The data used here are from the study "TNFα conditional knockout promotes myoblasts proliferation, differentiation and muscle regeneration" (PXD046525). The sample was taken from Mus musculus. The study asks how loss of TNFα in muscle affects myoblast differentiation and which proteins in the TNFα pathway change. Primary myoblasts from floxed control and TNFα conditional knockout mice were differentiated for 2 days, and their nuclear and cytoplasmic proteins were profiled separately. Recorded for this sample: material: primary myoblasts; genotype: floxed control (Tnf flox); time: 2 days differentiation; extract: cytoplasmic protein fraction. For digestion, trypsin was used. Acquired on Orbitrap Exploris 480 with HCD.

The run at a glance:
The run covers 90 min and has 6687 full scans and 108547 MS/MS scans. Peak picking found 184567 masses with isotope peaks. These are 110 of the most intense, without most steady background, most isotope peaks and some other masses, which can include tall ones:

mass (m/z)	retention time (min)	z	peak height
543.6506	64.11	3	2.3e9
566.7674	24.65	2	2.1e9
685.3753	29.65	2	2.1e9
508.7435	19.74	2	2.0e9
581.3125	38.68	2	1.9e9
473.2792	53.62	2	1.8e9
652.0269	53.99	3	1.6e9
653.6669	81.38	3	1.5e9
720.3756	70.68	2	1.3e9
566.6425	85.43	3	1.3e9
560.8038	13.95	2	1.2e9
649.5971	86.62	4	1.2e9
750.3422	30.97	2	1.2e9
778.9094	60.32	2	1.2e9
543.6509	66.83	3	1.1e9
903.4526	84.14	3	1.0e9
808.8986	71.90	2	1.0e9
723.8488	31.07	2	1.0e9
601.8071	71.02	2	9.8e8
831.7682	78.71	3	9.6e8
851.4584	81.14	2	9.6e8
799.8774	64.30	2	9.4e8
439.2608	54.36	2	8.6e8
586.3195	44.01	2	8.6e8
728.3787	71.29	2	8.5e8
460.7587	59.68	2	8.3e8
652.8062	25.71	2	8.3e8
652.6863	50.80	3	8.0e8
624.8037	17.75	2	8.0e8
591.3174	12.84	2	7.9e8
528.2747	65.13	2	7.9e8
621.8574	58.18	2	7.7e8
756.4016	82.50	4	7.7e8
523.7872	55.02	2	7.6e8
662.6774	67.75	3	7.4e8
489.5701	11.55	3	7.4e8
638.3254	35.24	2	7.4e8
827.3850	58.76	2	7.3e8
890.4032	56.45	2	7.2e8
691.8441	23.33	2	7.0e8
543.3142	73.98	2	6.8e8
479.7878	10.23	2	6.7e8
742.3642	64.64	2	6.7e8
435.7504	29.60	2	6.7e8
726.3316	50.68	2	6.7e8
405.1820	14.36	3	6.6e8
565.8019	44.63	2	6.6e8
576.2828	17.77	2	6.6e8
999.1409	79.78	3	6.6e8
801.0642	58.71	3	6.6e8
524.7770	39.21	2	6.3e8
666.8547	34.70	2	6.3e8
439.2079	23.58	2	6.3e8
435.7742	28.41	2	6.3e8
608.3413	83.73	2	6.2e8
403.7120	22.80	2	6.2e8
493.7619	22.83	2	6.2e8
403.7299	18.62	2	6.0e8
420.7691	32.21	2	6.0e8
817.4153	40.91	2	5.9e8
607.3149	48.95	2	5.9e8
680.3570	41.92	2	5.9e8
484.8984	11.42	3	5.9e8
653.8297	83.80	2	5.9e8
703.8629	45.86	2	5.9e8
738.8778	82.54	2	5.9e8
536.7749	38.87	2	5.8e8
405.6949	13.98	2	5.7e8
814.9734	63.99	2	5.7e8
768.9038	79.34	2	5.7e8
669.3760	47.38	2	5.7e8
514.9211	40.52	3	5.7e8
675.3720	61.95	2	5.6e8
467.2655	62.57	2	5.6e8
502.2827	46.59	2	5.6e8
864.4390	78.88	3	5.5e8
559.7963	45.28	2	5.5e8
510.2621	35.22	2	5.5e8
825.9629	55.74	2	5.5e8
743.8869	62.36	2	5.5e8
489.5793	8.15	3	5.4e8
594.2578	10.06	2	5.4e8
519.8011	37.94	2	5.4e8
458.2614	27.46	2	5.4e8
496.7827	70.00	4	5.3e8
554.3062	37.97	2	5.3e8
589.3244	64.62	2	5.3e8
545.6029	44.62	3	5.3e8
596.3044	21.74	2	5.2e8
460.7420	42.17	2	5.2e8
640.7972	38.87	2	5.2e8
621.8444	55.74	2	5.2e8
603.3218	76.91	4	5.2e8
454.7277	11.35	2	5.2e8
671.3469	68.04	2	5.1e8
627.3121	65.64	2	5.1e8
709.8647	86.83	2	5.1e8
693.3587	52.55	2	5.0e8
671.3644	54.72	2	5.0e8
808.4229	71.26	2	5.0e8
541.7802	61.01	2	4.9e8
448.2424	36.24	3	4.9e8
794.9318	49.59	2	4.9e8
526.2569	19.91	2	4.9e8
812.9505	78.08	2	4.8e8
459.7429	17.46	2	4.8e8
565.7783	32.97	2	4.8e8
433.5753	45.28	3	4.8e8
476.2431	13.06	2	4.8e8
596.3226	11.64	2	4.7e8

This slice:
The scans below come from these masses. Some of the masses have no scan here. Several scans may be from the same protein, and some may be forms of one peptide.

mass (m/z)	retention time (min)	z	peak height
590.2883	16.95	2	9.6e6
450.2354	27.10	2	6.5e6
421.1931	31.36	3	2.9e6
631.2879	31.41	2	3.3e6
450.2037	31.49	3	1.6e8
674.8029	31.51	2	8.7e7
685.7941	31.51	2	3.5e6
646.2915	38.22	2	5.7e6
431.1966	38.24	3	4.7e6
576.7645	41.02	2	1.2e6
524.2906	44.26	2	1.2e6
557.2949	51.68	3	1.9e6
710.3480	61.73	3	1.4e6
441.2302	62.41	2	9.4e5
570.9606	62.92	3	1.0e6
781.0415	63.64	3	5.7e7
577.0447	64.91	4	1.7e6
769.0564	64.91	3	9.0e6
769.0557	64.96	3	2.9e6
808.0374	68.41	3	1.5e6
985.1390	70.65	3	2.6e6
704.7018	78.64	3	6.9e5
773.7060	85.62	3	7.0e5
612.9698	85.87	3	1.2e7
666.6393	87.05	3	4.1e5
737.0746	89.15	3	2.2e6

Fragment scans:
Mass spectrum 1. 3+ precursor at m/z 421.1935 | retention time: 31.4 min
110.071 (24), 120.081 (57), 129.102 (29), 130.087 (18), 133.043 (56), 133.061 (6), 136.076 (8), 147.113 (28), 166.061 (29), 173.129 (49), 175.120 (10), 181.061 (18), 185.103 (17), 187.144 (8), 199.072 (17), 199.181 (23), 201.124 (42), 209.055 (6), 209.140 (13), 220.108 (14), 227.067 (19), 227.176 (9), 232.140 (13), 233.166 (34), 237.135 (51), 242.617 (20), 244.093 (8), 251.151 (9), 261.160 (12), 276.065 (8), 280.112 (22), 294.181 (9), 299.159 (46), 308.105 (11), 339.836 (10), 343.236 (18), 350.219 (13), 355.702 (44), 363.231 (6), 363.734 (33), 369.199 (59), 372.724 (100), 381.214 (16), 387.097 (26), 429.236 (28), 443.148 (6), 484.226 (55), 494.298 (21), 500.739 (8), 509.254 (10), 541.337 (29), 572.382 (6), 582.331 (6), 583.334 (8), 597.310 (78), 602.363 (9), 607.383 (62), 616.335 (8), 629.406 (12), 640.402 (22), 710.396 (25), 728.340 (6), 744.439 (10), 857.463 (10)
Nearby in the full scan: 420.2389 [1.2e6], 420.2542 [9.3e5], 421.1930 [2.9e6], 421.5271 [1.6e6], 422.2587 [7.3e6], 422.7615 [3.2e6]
Proposed sequence: EDC[Carbamidomethyl]FILDHGR [confident, 99%]
Peak assignments:
110.07,H immonium
120.08,F immonium
133.04,C(cam) immonium
175.12,y1
185.10,y3^2+
227.07,b2-18
232.14,y2
242.62,y4^2+
299.16,y5^2+
339.84,y8^3+
355.70,y6^2+
369.20,y3
387.10,b3-18
429.24,y7^2+
484.23,y4
500.74,y8-17^2+
509.25,y8^2+
597.31,y5
710.40,y6
857.46,y7

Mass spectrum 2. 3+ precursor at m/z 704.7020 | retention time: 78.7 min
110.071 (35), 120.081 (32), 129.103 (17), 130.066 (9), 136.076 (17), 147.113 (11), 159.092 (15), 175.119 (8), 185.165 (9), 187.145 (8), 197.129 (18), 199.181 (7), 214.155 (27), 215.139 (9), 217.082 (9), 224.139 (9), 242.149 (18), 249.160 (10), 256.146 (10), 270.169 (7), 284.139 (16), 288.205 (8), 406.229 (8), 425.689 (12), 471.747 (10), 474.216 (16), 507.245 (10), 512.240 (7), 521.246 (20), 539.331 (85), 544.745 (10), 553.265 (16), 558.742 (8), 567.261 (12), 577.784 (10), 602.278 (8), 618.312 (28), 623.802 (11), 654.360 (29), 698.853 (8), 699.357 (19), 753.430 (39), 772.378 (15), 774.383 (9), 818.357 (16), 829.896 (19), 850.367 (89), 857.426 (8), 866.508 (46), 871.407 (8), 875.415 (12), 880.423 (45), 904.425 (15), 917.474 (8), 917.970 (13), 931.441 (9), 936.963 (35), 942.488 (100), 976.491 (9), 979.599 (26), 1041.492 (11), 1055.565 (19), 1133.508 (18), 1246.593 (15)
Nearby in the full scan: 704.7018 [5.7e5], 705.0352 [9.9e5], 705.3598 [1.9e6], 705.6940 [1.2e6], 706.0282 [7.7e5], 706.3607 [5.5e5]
Proposed sequence: TRYEDANPWLLVDPVAPR [probable, 90%]
Peak assignments:
136.08,Y immonium
159.09,W immonium
175.12,y1
270.17,y5^2+
425.69,b7^2+
474.22,b8^2+
539.33,y5
558.74,b9-17^2+
567.26,b9^2+
623.80,b10^2+
654.36,y6
753.43,y7
850.37,b7
866.51,y8
979.60,y9
1133.51,b9
1246.59,b10

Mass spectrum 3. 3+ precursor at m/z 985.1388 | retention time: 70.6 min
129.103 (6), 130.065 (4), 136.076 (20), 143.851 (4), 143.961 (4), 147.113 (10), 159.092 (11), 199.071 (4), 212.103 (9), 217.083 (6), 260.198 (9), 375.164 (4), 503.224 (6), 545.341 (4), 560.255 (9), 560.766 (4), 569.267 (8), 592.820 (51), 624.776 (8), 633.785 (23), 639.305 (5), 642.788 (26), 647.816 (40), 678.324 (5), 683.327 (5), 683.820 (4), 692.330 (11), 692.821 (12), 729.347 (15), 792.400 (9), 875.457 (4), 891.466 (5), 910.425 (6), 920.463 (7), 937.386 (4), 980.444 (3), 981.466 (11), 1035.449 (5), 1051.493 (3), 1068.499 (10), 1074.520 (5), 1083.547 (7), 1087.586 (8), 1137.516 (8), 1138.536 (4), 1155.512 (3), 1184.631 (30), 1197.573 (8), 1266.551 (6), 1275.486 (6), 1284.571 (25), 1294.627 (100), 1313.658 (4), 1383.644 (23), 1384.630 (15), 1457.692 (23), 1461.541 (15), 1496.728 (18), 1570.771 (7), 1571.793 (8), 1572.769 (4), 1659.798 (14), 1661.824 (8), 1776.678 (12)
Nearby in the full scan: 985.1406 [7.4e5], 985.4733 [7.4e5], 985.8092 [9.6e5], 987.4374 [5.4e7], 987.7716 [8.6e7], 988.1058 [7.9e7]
Proposed sequence: GSAVIHTDEASSEVLYPNYQSC[Carbamidomethyl]WVLK [confident, 99%]
Peak assignments:
129.10,y1-18
136.08,Y immonium
147.11,y1
159.09,W immonium
199.07,internal TD-18
212.10,internal PN
217.08,internal TD
260.20,y2
375.16,internal YPN
503.22,internal PNYQ
545.34,y4
569.27,b12-18^2+
633.79,b13-18^2+
639.31,y10-17^2+
642.79,b13^2+
647.82,y10^2+
683.33,b14-18^2+
692.33,b14^2+
729.35,y11^2+
792.40,y6
910.43,b9
920.46,y7
981.47,b10
1068.50,b11
1137.52,b12-18
1197.57,y9
1266.55,b13-18
1284.57,b13
1294.63,y10
1383.64,b14
1457.69,y11
1496.73,b15
1570.77,y12
1659.80,b16

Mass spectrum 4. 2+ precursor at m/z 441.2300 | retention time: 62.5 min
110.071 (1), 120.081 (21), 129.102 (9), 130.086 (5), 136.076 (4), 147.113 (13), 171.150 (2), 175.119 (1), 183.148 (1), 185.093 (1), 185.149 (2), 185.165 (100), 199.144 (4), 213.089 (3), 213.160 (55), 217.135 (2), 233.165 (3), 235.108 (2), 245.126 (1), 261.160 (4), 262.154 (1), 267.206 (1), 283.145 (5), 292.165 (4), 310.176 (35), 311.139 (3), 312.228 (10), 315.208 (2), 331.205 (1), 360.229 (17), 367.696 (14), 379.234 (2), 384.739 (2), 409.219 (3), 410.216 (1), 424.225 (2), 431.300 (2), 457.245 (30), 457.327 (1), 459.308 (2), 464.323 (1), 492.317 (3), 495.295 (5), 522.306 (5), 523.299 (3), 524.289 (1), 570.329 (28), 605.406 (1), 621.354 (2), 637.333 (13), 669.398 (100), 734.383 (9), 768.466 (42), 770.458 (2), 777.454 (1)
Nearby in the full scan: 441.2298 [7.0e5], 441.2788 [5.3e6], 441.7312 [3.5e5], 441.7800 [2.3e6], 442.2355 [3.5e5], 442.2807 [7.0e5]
Proposed sequence: FPDLFSR [probable, 90%]
Peak assignments:
120.08,F immonium
175.12,y1
217.14,a2
245.13,b2
262.15,y2
367.70,y6^2+
409.22,y3
522.31,y4
637.33,y5
734.38,y6

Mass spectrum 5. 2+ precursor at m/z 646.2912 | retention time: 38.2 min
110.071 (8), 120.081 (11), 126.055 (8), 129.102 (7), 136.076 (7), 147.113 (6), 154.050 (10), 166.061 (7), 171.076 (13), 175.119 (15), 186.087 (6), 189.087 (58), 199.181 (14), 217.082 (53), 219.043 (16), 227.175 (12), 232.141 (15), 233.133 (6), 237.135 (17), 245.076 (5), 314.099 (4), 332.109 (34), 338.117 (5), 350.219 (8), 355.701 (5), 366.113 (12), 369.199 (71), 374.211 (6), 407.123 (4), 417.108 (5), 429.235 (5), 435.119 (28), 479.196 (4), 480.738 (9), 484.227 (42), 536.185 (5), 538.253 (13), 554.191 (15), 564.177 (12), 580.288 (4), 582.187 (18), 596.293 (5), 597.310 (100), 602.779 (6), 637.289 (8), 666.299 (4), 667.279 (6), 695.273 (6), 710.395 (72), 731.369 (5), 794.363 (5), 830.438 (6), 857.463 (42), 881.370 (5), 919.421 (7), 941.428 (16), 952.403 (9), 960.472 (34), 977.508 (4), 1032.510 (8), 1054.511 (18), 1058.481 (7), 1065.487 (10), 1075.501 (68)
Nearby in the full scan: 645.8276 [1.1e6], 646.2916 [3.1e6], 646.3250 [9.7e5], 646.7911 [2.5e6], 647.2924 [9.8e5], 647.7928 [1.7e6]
Against scan 1, the neutral mass is about 30.01 Da heavier. The peaks in common include that scan's y2, y3, y4, y5, y6, y6^2+, y7 and y7^2+.
Proposed sequence: SEDCFILDHGR [confident, 99%]
Peak assignments:
110.07,H immonium
120.08,F immonium
175.12,y1
189.09,a2
199.18,internal IL-28
217.08,b2
219.04,internal DC
227.18,internal IL
232.14,y2
245.08,internal ED
314.10,b3-18
332.11,b3
355.70,y6^2+
366.11,internal DCF
369.20,y3
407.12,a4
417.11,b4-18
429.24,y7^2+
435.12,b4
479.20,internal DCFI
480.74,y8^2+
484.23,y4
538.25,y9^2+
554.19,a5
564.18,b5-18
580.29,y5-17
582.19,b5
597.31,y5
602.78,y10^2+
637.29,p-18^2+
667.28,a6
695.27,b6
710.40,y6
857.46,y7
960.47,y8
1058.48,y9-17
1075.50,y9

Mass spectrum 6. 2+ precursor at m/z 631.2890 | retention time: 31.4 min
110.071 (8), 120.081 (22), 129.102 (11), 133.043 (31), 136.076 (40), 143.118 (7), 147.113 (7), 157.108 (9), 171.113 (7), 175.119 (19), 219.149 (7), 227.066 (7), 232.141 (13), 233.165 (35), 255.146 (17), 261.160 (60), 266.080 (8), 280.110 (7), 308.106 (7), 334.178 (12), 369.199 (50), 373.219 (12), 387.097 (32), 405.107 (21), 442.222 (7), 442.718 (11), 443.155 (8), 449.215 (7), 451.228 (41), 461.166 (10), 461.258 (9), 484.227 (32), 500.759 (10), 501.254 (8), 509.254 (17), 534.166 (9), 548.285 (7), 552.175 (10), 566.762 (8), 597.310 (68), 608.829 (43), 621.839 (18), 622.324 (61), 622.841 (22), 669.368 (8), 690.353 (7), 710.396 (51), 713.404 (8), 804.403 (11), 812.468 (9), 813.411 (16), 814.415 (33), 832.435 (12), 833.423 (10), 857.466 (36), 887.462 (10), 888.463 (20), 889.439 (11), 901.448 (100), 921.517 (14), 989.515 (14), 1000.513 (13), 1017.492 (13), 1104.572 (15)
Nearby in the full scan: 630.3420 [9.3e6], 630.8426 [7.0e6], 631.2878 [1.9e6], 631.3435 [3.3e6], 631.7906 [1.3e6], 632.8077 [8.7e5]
Same neutral mass as scan 1, at another charge and at about the same time. The peaks in common include scan 1's y1, y2, y3, y4, y5, y6, y7 and y8^2+.
Proposed sequence: EDC[Carbamidomethyl]FILDHGR [confident, 99%]
Peak assignments:
110.07,H immonium
120.08,F immonium
133.04,C(cam) immonium
157.11,y1-18
175.12,y1
227.07,b2-18
232.14,y2
369.20,y3
387.10,b3-18
405.11,b3
484.23,y4
509.25,y8^2+
534.17,b4-18
552.18,b4
566.76,y9^2+
597.31,y5
710.40,y6
857.47,y7
1017.49,y8

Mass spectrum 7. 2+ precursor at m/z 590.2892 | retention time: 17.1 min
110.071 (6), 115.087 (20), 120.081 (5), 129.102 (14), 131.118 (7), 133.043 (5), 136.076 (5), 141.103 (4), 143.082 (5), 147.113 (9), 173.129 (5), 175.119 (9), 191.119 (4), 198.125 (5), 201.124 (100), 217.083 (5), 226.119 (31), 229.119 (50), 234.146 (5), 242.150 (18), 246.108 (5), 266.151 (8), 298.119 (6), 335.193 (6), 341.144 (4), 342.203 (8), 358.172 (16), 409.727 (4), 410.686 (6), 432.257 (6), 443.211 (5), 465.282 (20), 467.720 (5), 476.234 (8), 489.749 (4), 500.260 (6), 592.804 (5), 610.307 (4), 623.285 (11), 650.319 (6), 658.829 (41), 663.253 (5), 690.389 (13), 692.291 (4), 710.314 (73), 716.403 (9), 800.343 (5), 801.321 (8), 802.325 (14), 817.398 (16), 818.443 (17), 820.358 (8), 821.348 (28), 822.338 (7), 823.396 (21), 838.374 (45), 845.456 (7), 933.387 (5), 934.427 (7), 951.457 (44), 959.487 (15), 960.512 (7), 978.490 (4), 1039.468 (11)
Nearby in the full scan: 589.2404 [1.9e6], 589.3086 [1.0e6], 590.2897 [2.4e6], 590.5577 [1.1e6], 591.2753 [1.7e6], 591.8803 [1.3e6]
Proposed sequence: DILQSC[Carbamidomethyl]QTSK [confident, 99%]
Peak assignments:
129.10,y1-18
133.04,C(cam) immonium
147.11,y1
201.12,a2
229.12,b2
234.15,y2
242.15,internal LQ
335.19,y3
342.20,b3
410.69,y7-18^2+
467.72,y8-17^2+
476.23,y8^2+
623.29,y5
710.31,y6
820.36,y7-18
821.35,y7-17
838.37,y7
934.43,y8-17
951.46,y8

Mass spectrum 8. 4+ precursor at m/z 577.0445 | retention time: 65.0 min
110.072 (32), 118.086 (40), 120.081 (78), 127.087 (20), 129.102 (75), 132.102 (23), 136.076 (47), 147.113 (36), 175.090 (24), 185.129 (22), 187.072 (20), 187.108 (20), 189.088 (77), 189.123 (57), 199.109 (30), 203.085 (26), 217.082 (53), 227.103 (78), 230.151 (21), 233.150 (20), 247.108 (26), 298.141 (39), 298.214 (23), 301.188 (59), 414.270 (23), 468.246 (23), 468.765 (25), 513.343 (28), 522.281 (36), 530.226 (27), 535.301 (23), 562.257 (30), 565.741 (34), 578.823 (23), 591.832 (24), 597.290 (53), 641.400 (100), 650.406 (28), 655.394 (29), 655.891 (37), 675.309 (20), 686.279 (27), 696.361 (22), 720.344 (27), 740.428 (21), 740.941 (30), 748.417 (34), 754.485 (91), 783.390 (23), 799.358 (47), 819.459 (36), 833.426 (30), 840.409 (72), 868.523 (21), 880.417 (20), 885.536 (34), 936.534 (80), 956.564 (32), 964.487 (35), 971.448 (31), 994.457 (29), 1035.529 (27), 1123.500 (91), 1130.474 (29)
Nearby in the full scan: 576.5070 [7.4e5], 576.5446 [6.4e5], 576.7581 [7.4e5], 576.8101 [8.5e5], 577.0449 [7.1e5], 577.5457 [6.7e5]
Proposed sequence: AQVHVSEEGGEPEAMLQVLGPK [confident, 99%]
Peak assignments:
110.07,H immonium
129.10,y1-18
147.11,y1
298.14,internal PEA
301.19,y3
414.27,y4
513.34,y5
535.30,b5
562.26,b11^2+
591.83,y11^2+
641.40,y6
675.31,b13^2+
754.49,y7
880.42,b8
885.54,y8
956.56,y9
994.46,b10
1123.50,b11

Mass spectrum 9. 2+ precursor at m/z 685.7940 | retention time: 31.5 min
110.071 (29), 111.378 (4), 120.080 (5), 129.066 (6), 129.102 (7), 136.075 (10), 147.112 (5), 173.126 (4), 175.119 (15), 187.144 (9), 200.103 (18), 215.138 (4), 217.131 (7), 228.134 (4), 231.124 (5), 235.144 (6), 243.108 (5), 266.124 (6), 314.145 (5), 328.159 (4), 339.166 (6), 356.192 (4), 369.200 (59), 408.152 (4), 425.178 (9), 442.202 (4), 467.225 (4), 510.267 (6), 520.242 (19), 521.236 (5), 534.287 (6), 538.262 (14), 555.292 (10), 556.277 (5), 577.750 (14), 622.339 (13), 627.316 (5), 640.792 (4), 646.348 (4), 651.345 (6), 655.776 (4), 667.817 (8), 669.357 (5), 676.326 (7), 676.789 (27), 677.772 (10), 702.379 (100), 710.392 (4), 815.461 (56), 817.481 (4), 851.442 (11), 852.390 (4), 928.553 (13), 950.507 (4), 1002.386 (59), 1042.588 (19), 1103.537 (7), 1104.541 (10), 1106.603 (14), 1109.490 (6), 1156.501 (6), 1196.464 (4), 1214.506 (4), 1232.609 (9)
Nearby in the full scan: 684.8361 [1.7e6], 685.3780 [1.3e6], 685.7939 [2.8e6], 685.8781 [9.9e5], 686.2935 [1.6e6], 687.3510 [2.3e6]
Proposed sequence: no reliable match

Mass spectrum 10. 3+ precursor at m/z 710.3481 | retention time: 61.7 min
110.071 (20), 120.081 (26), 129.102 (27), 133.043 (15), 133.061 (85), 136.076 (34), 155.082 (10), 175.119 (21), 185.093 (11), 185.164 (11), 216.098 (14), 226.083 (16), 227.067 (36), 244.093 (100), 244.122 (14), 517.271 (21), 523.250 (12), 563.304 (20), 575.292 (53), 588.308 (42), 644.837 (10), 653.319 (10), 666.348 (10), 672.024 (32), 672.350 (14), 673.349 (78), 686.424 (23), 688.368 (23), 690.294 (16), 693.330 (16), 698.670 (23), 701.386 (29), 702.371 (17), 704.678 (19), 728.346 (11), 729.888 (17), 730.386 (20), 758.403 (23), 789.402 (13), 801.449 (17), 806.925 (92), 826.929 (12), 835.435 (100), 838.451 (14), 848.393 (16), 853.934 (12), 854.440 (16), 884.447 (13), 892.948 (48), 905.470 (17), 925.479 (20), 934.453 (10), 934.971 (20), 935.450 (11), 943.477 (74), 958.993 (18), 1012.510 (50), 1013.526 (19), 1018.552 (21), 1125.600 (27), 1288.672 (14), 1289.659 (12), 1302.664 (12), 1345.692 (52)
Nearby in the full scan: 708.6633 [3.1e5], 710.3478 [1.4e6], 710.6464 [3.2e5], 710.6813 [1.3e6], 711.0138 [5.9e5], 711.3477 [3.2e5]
Proposed sequence: DQTDGPGLGYLSSHIANVER [confident, 99%]
Peak assignments:
110.07,H immonium
136.08,Y immonium
155.08,internal GP
175.12,y1
216.10,a2
226.08,b2-18
227.07,b2-17
244.09,b2
517.27,y4
563.30,y10^2+
588.31,y5
644.84,y11^2+
673.35,y12^2+
701.39,y6
704.68,p-17^3+
729.89,y13^2+
730.39,y13^2+ iso1
758.40,y14^2+
806.93,y15^2+
826.93,y16-17^2+
835.44,y16^2+
838.45,y7
884.45,y17-17^2+
892.95,y17^2+
925.48,y8
934.45,y18-18^2+
934.97,y18-17^2+
943.48,y18^2+
1012.51,y9
1125.60,y10
1288.67,y11
1345.69,y12

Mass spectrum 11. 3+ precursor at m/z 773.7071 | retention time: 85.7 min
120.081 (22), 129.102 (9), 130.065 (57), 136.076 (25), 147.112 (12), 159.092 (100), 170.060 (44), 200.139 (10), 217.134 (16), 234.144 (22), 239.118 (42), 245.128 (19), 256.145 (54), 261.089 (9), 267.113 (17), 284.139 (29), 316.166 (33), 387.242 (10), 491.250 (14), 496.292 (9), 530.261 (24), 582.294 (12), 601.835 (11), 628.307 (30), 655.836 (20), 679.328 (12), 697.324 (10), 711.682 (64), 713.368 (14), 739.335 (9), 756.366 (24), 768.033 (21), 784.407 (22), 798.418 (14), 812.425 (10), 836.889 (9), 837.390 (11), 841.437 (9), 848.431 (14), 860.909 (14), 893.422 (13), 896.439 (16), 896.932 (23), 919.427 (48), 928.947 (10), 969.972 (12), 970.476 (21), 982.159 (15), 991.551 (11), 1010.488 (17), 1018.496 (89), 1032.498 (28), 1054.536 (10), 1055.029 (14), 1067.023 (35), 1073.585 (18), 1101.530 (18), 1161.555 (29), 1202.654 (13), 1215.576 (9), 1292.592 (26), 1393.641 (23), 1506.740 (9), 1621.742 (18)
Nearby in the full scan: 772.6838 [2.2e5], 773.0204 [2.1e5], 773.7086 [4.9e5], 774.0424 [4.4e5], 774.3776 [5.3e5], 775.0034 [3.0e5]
Proposed sequence: WPPFAVDLTMELYQHQESK [confident, 99%]
Peak assignments:
120.08,F immonium
129.10,y1-18
136.08,Y immonium
147.11,y1
159.09,W immonium
217.13,internal PF-28
234.14,y2
245.13,internal PF
256.15,a2
261.09,internal ME
284.14,b2
316.17,internal PFA
491.25,y4
530.26,internal PFAVD
628.31,y5
679.33,y17^3+
697.32,y11^2+
711.68,y18^3+
739.34,y6-17
756.37,y6
768.03,p-17^3+
860.91,y14^2+
896.44,y15^2+
919.43,y7
969.97,y16^2+
970.48,y16^2+ iso1
1018.50,y17^2+
1032.50,y8
1067.02,y18^2+
1161.56,y9
1292.59,y10
1393.64,y11
1506.74,y12
1621.74,y13

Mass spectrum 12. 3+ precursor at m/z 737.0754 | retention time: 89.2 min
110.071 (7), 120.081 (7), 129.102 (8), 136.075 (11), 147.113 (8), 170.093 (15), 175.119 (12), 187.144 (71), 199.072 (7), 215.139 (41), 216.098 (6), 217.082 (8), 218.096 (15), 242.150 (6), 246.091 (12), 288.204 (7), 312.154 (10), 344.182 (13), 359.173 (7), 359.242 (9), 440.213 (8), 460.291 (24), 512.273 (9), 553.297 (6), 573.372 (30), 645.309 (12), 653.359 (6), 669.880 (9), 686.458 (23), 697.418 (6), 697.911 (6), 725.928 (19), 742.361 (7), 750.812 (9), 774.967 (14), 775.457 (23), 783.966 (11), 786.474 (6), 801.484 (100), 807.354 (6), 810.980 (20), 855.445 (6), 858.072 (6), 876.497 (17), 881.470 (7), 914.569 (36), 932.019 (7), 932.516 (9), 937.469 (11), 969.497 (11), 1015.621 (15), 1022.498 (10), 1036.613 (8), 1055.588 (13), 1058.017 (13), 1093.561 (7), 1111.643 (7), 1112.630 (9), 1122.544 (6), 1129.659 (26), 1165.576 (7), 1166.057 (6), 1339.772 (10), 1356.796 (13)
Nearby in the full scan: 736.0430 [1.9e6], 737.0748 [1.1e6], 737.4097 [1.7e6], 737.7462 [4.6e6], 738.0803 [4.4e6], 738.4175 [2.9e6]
Proposed sequence: ESIQMAVGPFLHILEGNLLK [confident, 99%]
Peak assignments:
110.07,H immonium
120.08,F immonium
129.10,y1-18
147.11,y1
187.14,y3^2+
199.07,b2-18
217.08,b2
312.15,b3-18
359.17,internal MAVG
440.21,b4-18
697.42,y12^2+
725.93,y13^2+
775.46,y14^2+
786.47,y7
810.98,y15^2+
876.50,y16^2+
932.02,y17-17^2+
932.52,y17-17^2+ iso1
1036.61,y9

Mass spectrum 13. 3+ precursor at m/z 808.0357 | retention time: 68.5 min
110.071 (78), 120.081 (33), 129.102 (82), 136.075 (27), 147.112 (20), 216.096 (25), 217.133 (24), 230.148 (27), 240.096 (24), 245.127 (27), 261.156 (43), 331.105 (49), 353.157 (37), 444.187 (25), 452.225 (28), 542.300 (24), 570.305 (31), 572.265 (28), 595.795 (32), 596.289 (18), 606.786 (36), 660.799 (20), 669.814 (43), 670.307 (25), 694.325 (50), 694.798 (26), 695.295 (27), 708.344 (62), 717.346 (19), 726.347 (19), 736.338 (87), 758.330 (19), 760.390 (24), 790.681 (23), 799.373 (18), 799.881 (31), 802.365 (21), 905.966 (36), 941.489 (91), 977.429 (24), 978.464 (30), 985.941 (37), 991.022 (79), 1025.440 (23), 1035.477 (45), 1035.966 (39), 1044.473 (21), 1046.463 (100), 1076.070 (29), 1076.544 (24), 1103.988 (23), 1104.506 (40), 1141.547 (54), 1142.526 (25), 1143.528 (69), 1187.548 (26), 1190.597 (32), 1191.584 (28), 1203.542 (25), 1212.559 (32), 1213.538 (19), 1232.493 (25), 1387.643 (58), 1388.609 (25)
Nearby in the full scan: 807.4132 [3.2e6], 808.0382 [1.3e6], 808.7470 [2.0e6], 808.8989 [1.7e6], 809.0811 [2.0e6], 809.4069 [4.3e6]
Proposed sequence: SQHVQVEEGSEPDAFWEALGGK + a sodium ion in place of a proton (+21.982 Da) (site open) [possible, 40%]
Peak assignments:
110.07,H immonium
120.08,F immonium
129.10,y1-18
147.11,y1
216.10,b2
261.16,y3
353.16,b3
452.23,b4
595.80,y11^2+
736.34,y20^3+
758.33,b14^2+
760.39,y7
802.37,p-17^3+
977.43,b9-17
985.94,y18^2+
1035.48,y19^2+
1103.99,y20^2+
1190.60,y11
1232.49,b11

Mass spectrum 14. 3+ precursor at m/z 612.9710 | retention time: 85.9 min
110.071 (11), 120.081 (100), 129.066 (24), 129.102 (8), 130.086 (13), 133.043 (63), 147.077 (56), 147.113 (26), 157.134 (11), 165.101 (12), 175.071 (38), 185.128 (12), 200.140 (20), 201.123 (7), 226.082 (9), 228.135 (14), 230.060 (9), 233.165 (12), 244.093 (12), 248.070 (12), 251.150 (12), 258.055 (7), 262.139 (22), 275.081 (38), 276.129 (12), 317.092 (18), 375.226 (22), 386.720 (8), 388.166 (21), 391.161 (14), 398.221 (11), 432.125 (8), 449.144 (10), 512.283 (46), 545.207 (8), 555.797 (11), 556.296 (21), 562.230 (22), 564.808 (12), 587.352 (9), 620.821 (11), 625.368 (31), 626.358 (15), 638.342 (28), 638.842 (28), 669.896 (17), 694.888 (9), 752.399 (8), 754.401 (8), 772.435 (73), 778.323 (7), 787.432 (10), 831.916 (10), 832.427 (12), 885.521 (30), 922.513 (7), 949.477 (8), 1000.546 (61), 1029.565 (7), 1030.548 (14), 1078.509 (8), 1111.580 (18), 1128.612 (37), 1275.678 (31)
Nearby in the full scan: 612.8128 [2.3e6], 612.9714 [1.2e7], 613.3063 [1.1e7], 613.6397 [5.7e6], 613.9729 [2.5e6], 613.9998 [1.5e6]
Proposed sequence: SSC[Carbamidomethyl]NLFQDIFLHLDK [confident, 99%]
Peak assignments:
110.07,H immonium
120.08,F immonium
129.10,y1-18
130.09,y1-17
133.04,C(cam) immonium
147.08,a2
147.11,y1
175.07,b2
200.14,internal NL-28
228.14,internal NL
230.06,internal SC[Carbamidomethyl]-18
244.09,internal QD
248.07,internal SC[Carbamidomethyl]
251.15,internal LH
262.14,y2
275.08,internal C[Carbamidomethyl]N
317.09,b3-18
375.23,y3
386.72,y6^2+
388.17,internal C[Carbamidomethyl]NL
391.16,internal FQD
398.22,internal FLH
449.14,b4
512.28,y4
545.21,b5-17
555.80,y9-18^2+
556.30,y9-17^2+
562.23,b5
564.81,y9^2+
625.37,y5
638.34,y10^2+
638.84,y10^2+ iso1
694.89,y11^2+
772.44,y6
831.92,y13^2+
885.52,y7
1000.55,y8
1111.58,y9-17
1128.61,y9
1275.68,y10

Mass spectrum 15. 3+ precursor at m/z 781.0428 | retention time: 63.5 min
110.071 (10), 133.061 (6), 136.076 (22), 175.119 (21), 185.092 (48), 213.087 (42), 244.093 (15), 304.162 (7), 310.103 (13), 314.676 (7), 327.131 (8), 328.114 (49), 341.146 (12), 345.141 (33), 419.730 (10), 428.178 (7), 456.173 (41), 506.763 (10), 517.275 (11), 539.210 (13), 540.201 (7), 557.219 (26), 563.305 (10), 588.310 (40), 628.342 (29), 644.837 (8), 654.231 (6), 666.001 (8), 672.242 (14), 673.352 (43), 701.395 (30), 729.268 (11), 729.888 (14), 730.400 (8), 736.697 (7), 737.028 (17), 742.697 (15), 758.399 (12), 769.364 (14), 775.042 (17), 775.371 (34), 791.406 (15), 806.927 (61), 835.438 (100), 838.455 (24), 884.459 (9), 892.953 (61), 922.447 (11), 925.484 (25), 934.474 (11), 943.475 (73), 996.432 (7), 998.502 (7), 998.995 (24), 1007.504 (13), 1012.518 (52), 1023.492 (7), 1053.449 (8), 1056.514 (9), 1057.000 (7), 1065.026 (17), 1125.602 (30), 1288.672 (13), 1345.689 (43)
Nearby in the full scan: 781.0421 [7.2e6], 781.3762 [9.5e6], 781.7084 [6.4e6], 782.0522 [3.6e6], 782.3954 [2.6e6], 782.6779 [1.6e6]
Compared with scan 10, this peptide measures about 212.08 Da heavier. The peaks in common include that scan's y12, y12^2+, y13^2+, y14^2+, y15^2+, y16^2+, y17^2+ and y18^2+. Moved by the same mass: scan 10's b2 to 456.17 (b4 here).
Proposed sequence: DPDQTDGPGLGYLSSHIANVER [confident, 98%]
Peak assignments:
110.07,H immonium
136.08,Y immonium
175.12,y1
185.09,a2
213.09,b2
244.09,internal DQ
304.16,y2
310.10,b3-18
327.13,internal DGPG
328.11,b3
341.15,internal PDQ
345.14,internal DQT
419.73,y7^2+
428.18,a4
456.17,b4
506.76,y9^2+
517.28,y4
539.21,b5-18
557.22,b5
563.31,y10^2+
588.31,y5
644.84,y11^2+
654.23,b6-18
672.24,b6
673.35,y12^2+
701.40,y6
729.27,b7
729.89,y13^2+
742.70,y21^3+
758.40,y14^2+
775.04,p-18^3+
775.37,p-17^3+
806.93,y15^2+
835.44,y16^2+
838.46,y7
892.95,y17^2+
925.48,y8
934.47,y18-18^2+
943.48,y18^2+
996.43,b10
998.50,y19-18^2+
999.00,y19-17^2+
1007.50,y19^2+
1012.52,y9
1053.45,b11
1056.51,y20-17^2+
1065.03,y20^2+
1125.60,y10
1288.67,y11
1345.69,y12

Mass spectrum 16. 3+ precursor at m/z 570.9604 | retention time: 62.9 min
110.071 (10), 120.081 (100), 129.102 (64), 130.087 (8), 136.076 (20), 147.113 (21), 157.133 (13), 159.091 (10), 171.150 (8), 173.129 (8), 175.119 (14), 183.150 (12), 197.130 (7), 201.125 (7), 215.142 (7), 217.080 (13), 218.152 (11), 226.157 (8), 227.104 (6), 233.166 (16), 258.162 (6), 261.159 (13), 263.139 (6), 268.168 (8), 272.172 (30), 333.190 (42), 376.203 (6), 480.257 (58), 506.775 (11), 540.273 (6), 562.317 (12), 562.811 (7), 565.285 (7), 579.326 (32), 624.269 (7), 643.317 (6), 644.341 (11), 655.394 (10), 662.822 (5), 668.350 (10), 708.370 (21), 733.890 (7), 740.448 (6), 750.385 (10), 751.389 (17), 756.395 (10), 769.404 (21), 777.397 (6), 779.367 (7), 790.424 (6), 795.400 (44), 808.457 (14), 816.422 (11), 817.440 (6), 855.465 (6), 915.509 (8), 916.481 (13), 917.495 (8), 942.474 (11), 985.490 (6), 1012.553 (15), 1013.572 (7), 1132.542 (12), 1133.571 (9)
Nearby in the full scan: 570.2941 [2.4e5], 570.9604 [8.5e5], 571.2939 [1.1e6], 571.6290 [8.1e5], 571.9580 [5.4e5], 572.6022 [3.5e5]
Proposed sequence: KPWQQTFSEVFGTR [confident, 99%]
Peak assignments:
120.08,F immonium
159.09,W immonium
175.12,y1
217.08,internal SE
226.16,b2
333.19,y3
376.20,b6-18^2+
480.26,y4
565.29,p-17^3+
579.33,y5
668.35,b5
708.37,y6
751.39,b6-18
769.40,b6
777.40,y7-18
795.40,y7
916.48,b7
942.47,y8
985.49,b8-18
1132.54,b9

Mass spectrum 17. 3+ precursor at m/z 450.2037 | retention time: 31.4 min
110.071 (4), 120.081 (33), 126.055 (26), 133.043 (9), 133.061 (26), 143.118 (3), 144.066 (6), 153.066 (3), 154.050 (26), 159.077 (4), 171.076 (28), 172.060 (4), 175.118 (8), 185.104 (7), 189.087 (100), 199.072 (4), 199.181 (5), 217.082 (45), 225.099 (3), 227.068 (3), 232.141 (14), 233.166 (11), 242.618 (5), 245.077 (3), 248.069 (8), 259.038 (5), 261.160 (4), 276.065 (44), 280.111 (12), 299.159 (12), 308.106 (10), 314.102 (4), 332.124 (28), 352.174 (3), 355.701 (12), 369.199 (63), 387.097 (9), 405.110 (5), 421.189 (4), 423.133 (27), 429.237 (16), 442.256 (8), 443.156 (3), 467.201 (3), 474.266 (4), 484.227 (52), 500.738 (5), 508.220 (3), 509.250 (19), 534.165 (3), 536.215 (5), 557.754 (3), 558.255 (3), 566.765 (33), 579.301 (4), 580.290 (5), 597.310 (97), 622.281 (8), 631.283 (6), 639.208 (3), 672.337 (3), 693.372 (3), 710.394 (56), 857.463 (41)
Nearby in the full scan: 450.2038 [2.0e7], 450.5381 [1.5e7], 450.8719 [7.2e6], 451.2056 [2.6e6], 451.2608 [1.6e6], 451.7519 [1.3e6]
Relative to scan 5, this peptide measures about 57.02 Da heavier. The peaks in common include that scan's y2, y3, y4, y5, y6, y6^2+, y7 and y7^2+. Moved by the same mass, divided by the ion's charge: scan 5's b5 to 639.21, y8^2+ to 509.25, y9^2+ to 566.77, y10^2+ to 631.28.
Proposed sequence: SEDC[Carbamidomethyl]FILDHGR [confident, 99%]
Peak assignments:
110.07,H immonium
120.08,F immonium
133.04,C(cam) immonium
175.12,y1
185.10,y3^2+
189.09,a2
199.07,b2-18
217.08,b2
227.07,internal ED-18
232.14,y2
233.17,internal FI-28
242.62,y4^2+
245.08,internal ED
248.07,internal DC[Carbamidomethyl]-28
261.16,internal FI
276.07,internal DC[Carbamidomethyl]
280.11,internal C[Carbamidomethyl]F-28
299.16,y5^2+
308.11,internal C[Carbamidomethyl]F
314.10,b3-18
352.17,y3-17
355.70,y6^2+
369.20,y3
387.10,internal EDC[Carbamidomethyl]-18
405.11,internal EDC[Carbamidomethyl]
421.19,y10^3+
423.13,internal DC[Carbamidomethyl]F
429.24,y7^2+
467.20,y4-17
484.23,y4
500.74,y8-17^2+
509.25,y8^2+
536.22,internal DC[Carbamidomethyl]FI
557.75,y9-18^2+
558.26,y9-17^2+
566.77,y9^2+
579.30,y5-18
580.29,y5-17
597.31,y5
622.28,y10-18^2+
631.28,y10^2+
639.21,b5
693.37,y6-17
710.39,y6
857.46,y7

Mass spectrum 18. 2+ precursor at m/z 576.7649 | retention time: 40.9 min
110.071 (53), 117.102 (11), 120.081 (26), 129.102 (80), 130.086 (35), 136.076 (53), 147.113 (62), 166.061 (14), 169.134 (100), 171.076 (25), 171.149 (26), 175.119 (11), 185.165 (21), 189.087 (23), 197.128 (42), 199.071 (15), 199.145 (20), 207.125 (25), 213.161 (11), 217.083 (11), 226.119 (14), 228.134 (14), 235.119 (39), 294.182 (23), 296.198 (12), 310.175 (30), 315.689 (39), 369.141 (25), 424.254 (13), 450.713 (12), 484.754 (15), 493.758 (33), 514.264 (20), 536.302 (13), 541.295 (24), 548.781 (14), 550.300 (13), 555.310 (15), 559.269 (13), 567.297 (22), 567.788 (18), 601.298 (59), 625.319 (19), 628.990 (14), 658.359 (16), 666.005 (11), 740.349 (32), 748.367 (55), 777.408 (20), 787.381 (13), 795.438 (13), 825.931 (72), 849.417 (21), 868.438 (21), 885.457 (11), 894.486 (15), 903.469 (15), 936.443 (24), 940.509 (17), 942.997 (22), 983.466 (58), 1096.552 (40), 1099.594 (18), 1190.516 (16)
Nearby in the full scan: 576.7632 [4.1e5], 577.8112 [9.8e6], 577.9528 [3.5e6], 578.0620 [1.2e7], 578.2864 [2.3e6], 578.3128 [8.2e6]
Proposed sequence: ESSTFSGYFK [confident, 99%]
Peak assignments:
120.08,F immonium
129.10,y1-18
130.09,y1-17
136.08,Y immonium
147.11,y1
189.09,a2
199.07,b2-18
217.08,b2
294.18,y2
514.26,y4
601.30,y5
748.37,y6
849.42,y7
936.44,y8

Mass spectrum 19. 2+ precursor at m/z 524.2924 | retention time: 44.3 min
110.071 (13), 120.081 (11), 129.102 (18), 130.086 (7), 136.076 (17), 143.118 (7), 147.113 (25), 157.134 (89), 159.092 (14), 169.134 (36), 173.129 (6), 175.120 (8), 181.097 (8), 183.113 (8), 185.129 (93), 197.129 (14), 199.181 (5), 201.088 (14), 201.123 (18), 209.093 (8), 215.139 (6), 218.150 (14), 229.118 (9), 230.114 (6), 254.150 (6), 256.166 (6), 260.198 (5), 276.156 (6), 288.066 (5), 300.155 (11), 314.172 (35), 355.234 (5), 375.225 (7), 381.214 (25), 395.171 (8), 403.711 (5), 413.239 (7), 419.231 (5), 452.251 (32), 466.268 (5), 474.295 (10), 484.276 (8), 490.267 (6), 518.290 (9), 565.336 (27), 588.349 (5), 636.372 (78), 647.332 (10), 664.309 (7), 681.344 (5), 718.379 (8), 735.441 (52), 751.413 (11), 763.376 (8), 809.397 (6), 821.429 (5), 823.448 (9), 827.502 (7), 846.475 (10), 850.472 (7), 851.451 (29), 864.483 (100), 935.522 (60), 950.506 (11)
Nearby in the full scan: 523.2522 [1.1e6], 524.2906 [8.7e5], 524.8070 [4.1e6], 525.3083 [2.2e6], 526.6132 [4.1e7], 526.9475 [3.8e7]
Proposed sequence: PVGLYEELK [probable, 95%]
Peak assignments:
129.10,y1-18
130.09,y1-17
136.08,Y immonium
147.11,y1
169.13,a2
197.13,b2
254.15,b3
260.20,y2
681.34,y5
851.45,y7

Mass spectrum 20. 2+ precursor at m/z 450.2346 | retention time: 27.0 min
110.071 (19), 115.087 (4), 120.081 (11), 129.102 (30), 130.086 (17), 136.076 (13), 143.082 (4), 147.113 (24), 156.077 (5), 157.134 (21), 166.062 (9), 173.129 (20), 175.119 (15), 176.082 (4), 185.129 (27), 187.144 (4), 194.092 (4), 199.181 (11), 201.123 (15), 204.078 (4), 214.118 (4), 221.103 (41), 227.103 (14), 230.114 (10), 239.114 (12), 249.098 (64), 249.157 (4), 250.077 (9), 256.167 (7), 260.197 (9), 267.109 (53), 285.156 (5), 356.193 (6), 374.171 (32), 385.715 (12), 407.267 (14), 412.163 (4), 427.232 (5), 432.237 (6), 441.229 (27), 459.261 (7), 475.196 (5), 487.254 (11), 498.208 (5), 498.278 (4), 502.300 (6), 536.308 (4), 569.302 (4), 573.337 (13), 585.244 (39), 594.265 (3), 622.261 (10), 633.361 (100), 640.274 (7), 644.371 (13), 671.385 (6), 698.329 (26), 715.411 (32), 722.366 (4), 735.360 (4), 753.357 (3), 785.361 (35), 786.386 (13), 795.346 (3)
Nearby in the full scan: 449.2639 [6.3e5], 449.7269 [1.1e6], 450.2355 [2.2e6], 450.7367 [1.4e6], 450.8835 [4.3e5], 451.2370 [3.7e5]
Proposed sequence: EHPEFLK [confident, 99%]
Peak assignments:
110.07,H immonium
120.08,F immonium
129.10,y1-18
130.09,y1-17
147.11,y1
227.10,internal PE
239.11,a2
249.10,b2-18
260.20,y2
267.11,b2
374.17,internal PEF
385.72,y6^2+
407.27,y3
441.23,p-18^2+
475.20,b4-18
487.25,internal PEFL
536.31,y4
622.26,b5-18
633.36,y5
640.27,b5
753.36,b6

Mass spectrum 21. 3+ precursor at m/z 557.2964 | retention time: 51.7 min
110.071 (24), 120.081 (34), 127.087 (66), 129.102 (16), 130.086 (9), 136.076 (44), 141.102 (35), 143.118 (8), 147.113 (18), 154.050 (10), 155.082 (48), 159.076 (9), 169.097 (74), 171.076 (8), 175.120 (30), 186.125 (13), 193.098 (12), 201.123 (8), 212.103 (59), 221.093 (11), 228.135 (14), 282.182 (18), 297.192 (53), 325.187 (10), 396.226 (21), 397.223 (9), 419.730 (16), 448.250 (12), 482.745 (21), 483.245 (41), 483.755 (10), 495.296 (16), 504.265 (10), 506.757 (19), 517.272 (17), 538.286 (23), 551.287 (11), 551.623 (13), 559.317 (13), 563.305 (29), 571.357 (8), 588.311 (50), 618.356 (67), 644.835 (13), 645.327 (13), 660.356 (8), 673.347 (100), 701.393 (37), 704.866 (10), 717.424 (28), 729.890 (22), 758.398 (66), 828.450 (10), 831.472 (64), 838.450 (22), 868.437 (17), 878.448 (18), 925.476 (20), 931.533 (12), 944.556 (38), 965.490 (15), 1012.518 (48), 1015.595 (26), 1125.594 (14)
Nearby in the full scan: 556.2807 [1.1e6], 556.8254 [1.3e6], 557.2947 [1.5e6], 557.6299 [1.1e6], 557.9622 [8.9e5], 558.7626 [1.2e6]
Relative to scan 10, the neutral mass is about 459.16 Da lighter. Recurring here: scan 10's y8, y9, y10, y10^2+, y11^2+, y12^2+, y13^2+ and y14^2+.
Proposed sequence: GPGLGYLSSHIANVER [confident, 99%]
Peak assignments:
110.07,H immonium
127.09,a2
136.08,Y immonium
155.08,b2
175.12,y1
193.10,internal GY-28
201.12,internal LS
212.10,b3
221.09,internal GY
228.14,internal GLG
297.19,a4
325.19,b4
419.73,y7^2+
506.76,y9^2+
517.27,y4
538.29,y15^3+
551.29,p-18^3+
551.62,p-17^3+
563.31,y10^2+
588.31,y5
644.84,y11^2+
673.35,y12^2+
701.39,y6
729.89,y13^2+
758.40,y14^2+
838.45,y7
925.48,y8
1012.52,y9
1125.59,y10

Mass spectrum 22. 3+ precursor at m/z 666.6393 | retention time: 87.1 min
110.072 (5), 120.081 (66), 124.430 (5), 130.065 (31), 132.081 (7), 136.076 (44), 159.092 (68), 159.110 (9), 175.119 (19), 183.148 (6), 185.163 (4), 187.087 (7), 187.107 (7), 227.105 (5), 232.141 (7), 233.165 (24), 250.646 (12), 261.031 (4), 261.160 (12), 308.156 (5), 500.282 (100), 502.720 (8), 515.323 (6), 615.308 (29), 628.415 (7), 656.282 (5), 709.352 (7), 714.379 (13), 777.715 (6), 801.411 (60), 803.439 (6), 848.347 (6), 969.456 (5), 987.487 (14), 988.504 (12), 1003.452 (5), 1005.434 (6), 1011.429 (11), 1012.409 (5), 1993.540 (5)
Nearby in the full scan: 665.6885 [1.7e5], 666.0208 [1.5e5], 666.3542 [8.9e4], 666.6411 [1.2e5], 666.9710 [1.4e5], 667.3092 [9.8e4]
Proposed sequence: FLGWDDNYWSVDPLDR [confident, 99%]
Peak assignments:
120.08,F immonium
136.08,Y immonium
159.09,W immonium
175.12,y1
187.11,internal SV
233.17,a2
250.65,y4^2+
261.16,b2
308.16,y5^2+
500.28,y4
615.31,y5
714.38,y6
801.41,y7
848.35,b7
987.49,y8
1011.43,b8

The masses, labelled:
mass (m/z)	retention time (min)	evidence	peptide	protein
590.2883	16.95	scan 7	DILQSC[Carbamidomethyl]QTSK	Minpp1
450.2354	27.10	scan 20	EHPEFLK	Gsn
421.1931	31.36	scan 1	EDC[Carbamidomethyl]FILDHGR	Gsn
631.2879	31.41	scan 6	EDC[Carbamidomethyl]FILDHGR	Gsn
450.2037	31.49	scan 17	SEDC[Carbamidomethyl]FILDHGR	Gsn
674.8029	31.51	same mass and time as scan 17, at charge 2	SEDC[Carbamidomethyl]FILDHGR	Gsn
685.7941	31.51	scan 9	unassigned	-
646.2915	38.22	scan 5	SEDCFILDHGR	Gsn
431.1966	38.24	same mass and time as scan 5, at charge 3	SEDCFILDHGR	Gsn
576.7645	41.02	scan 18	ESSTFSGYFK	Gsn
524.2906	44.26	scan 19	PVGLYEELK	Minpp1
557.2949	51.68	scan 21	GPGLGYLSSHIANVER	Gsn
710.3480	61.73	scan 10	DQTDGPGLGYLSSHIANVER	Gsn
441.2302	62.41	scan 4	FPDLFSR	Minpp1
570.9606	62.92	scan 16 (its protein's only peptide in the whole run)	KPWQQTFSEVFGTR	Zdhhc21 (rests on one peptide)
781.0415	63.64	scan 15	DPDQTDGPGLGYLSSHIANVER	Gsn
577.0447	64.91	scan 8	AQVHVSEEGGEPEAMLQVLGPK	Gsn
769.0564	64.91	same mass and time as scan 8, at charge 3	AQVHVSEEGGEPEAMLQVLGPK	Gsn
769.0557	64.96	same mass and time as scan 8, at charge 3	AQVHVSEEGGEPEAMLQVLGPK	Gsn
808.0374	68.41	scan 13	SQHVQVEEGSEPDAFWEALGGK and a sodium ion in place of a proton (+21.982 Da), position not fixed by the fragments (only a guess)	Gsn, if the peptide is right
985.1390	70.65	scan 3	GSAVIHTDEASSEVLYPNYQSC[Carbamidomethyl]WVLK	Acp6
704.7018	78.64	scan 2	TRYEDANPWLLVDPVAPR	Minpp1
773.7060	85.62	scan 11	WPPFAVDLTMELYQHQESK	Acp6
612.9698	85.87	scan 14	SSC[Carbamidomethyl]NLFQDIFLHLDK	Minpp1
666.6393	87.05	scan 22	FLGWDDNYWSVDPLDR	Gsn
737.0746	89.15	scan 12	ESIQMAVGPFLHILEGNLLK	Acp6

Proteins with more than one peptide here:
- Scans 1, 5, 6, 8, 10, 15, 17, 18, 20, 21 and 22: 9 peptides of Gelsolin (Gsn, P13020). These scans cover residues 53-59, 151-160, 254-275, 326-336, 396-417 and 758-773 of its 780 residues. Scan 13 may belong here too.
- Scans 2, 4, 7, 14 and 19: 5 peptides of Multiple inositol polyphosphate phosphatase 1 (Minpp1, Q9Z2L6). These scans cover residues 51-68, 159-165, 329-343, 445-453 and 458-467 of its 481 residues.
- Scans 3, 11 and 12: 3 peptides of Lysophosphatidic acid phosphatase type 6 (Acp6, Q8BP40). These scans cover residues 179-204, 287-306 and 344-362 of its 418 residues.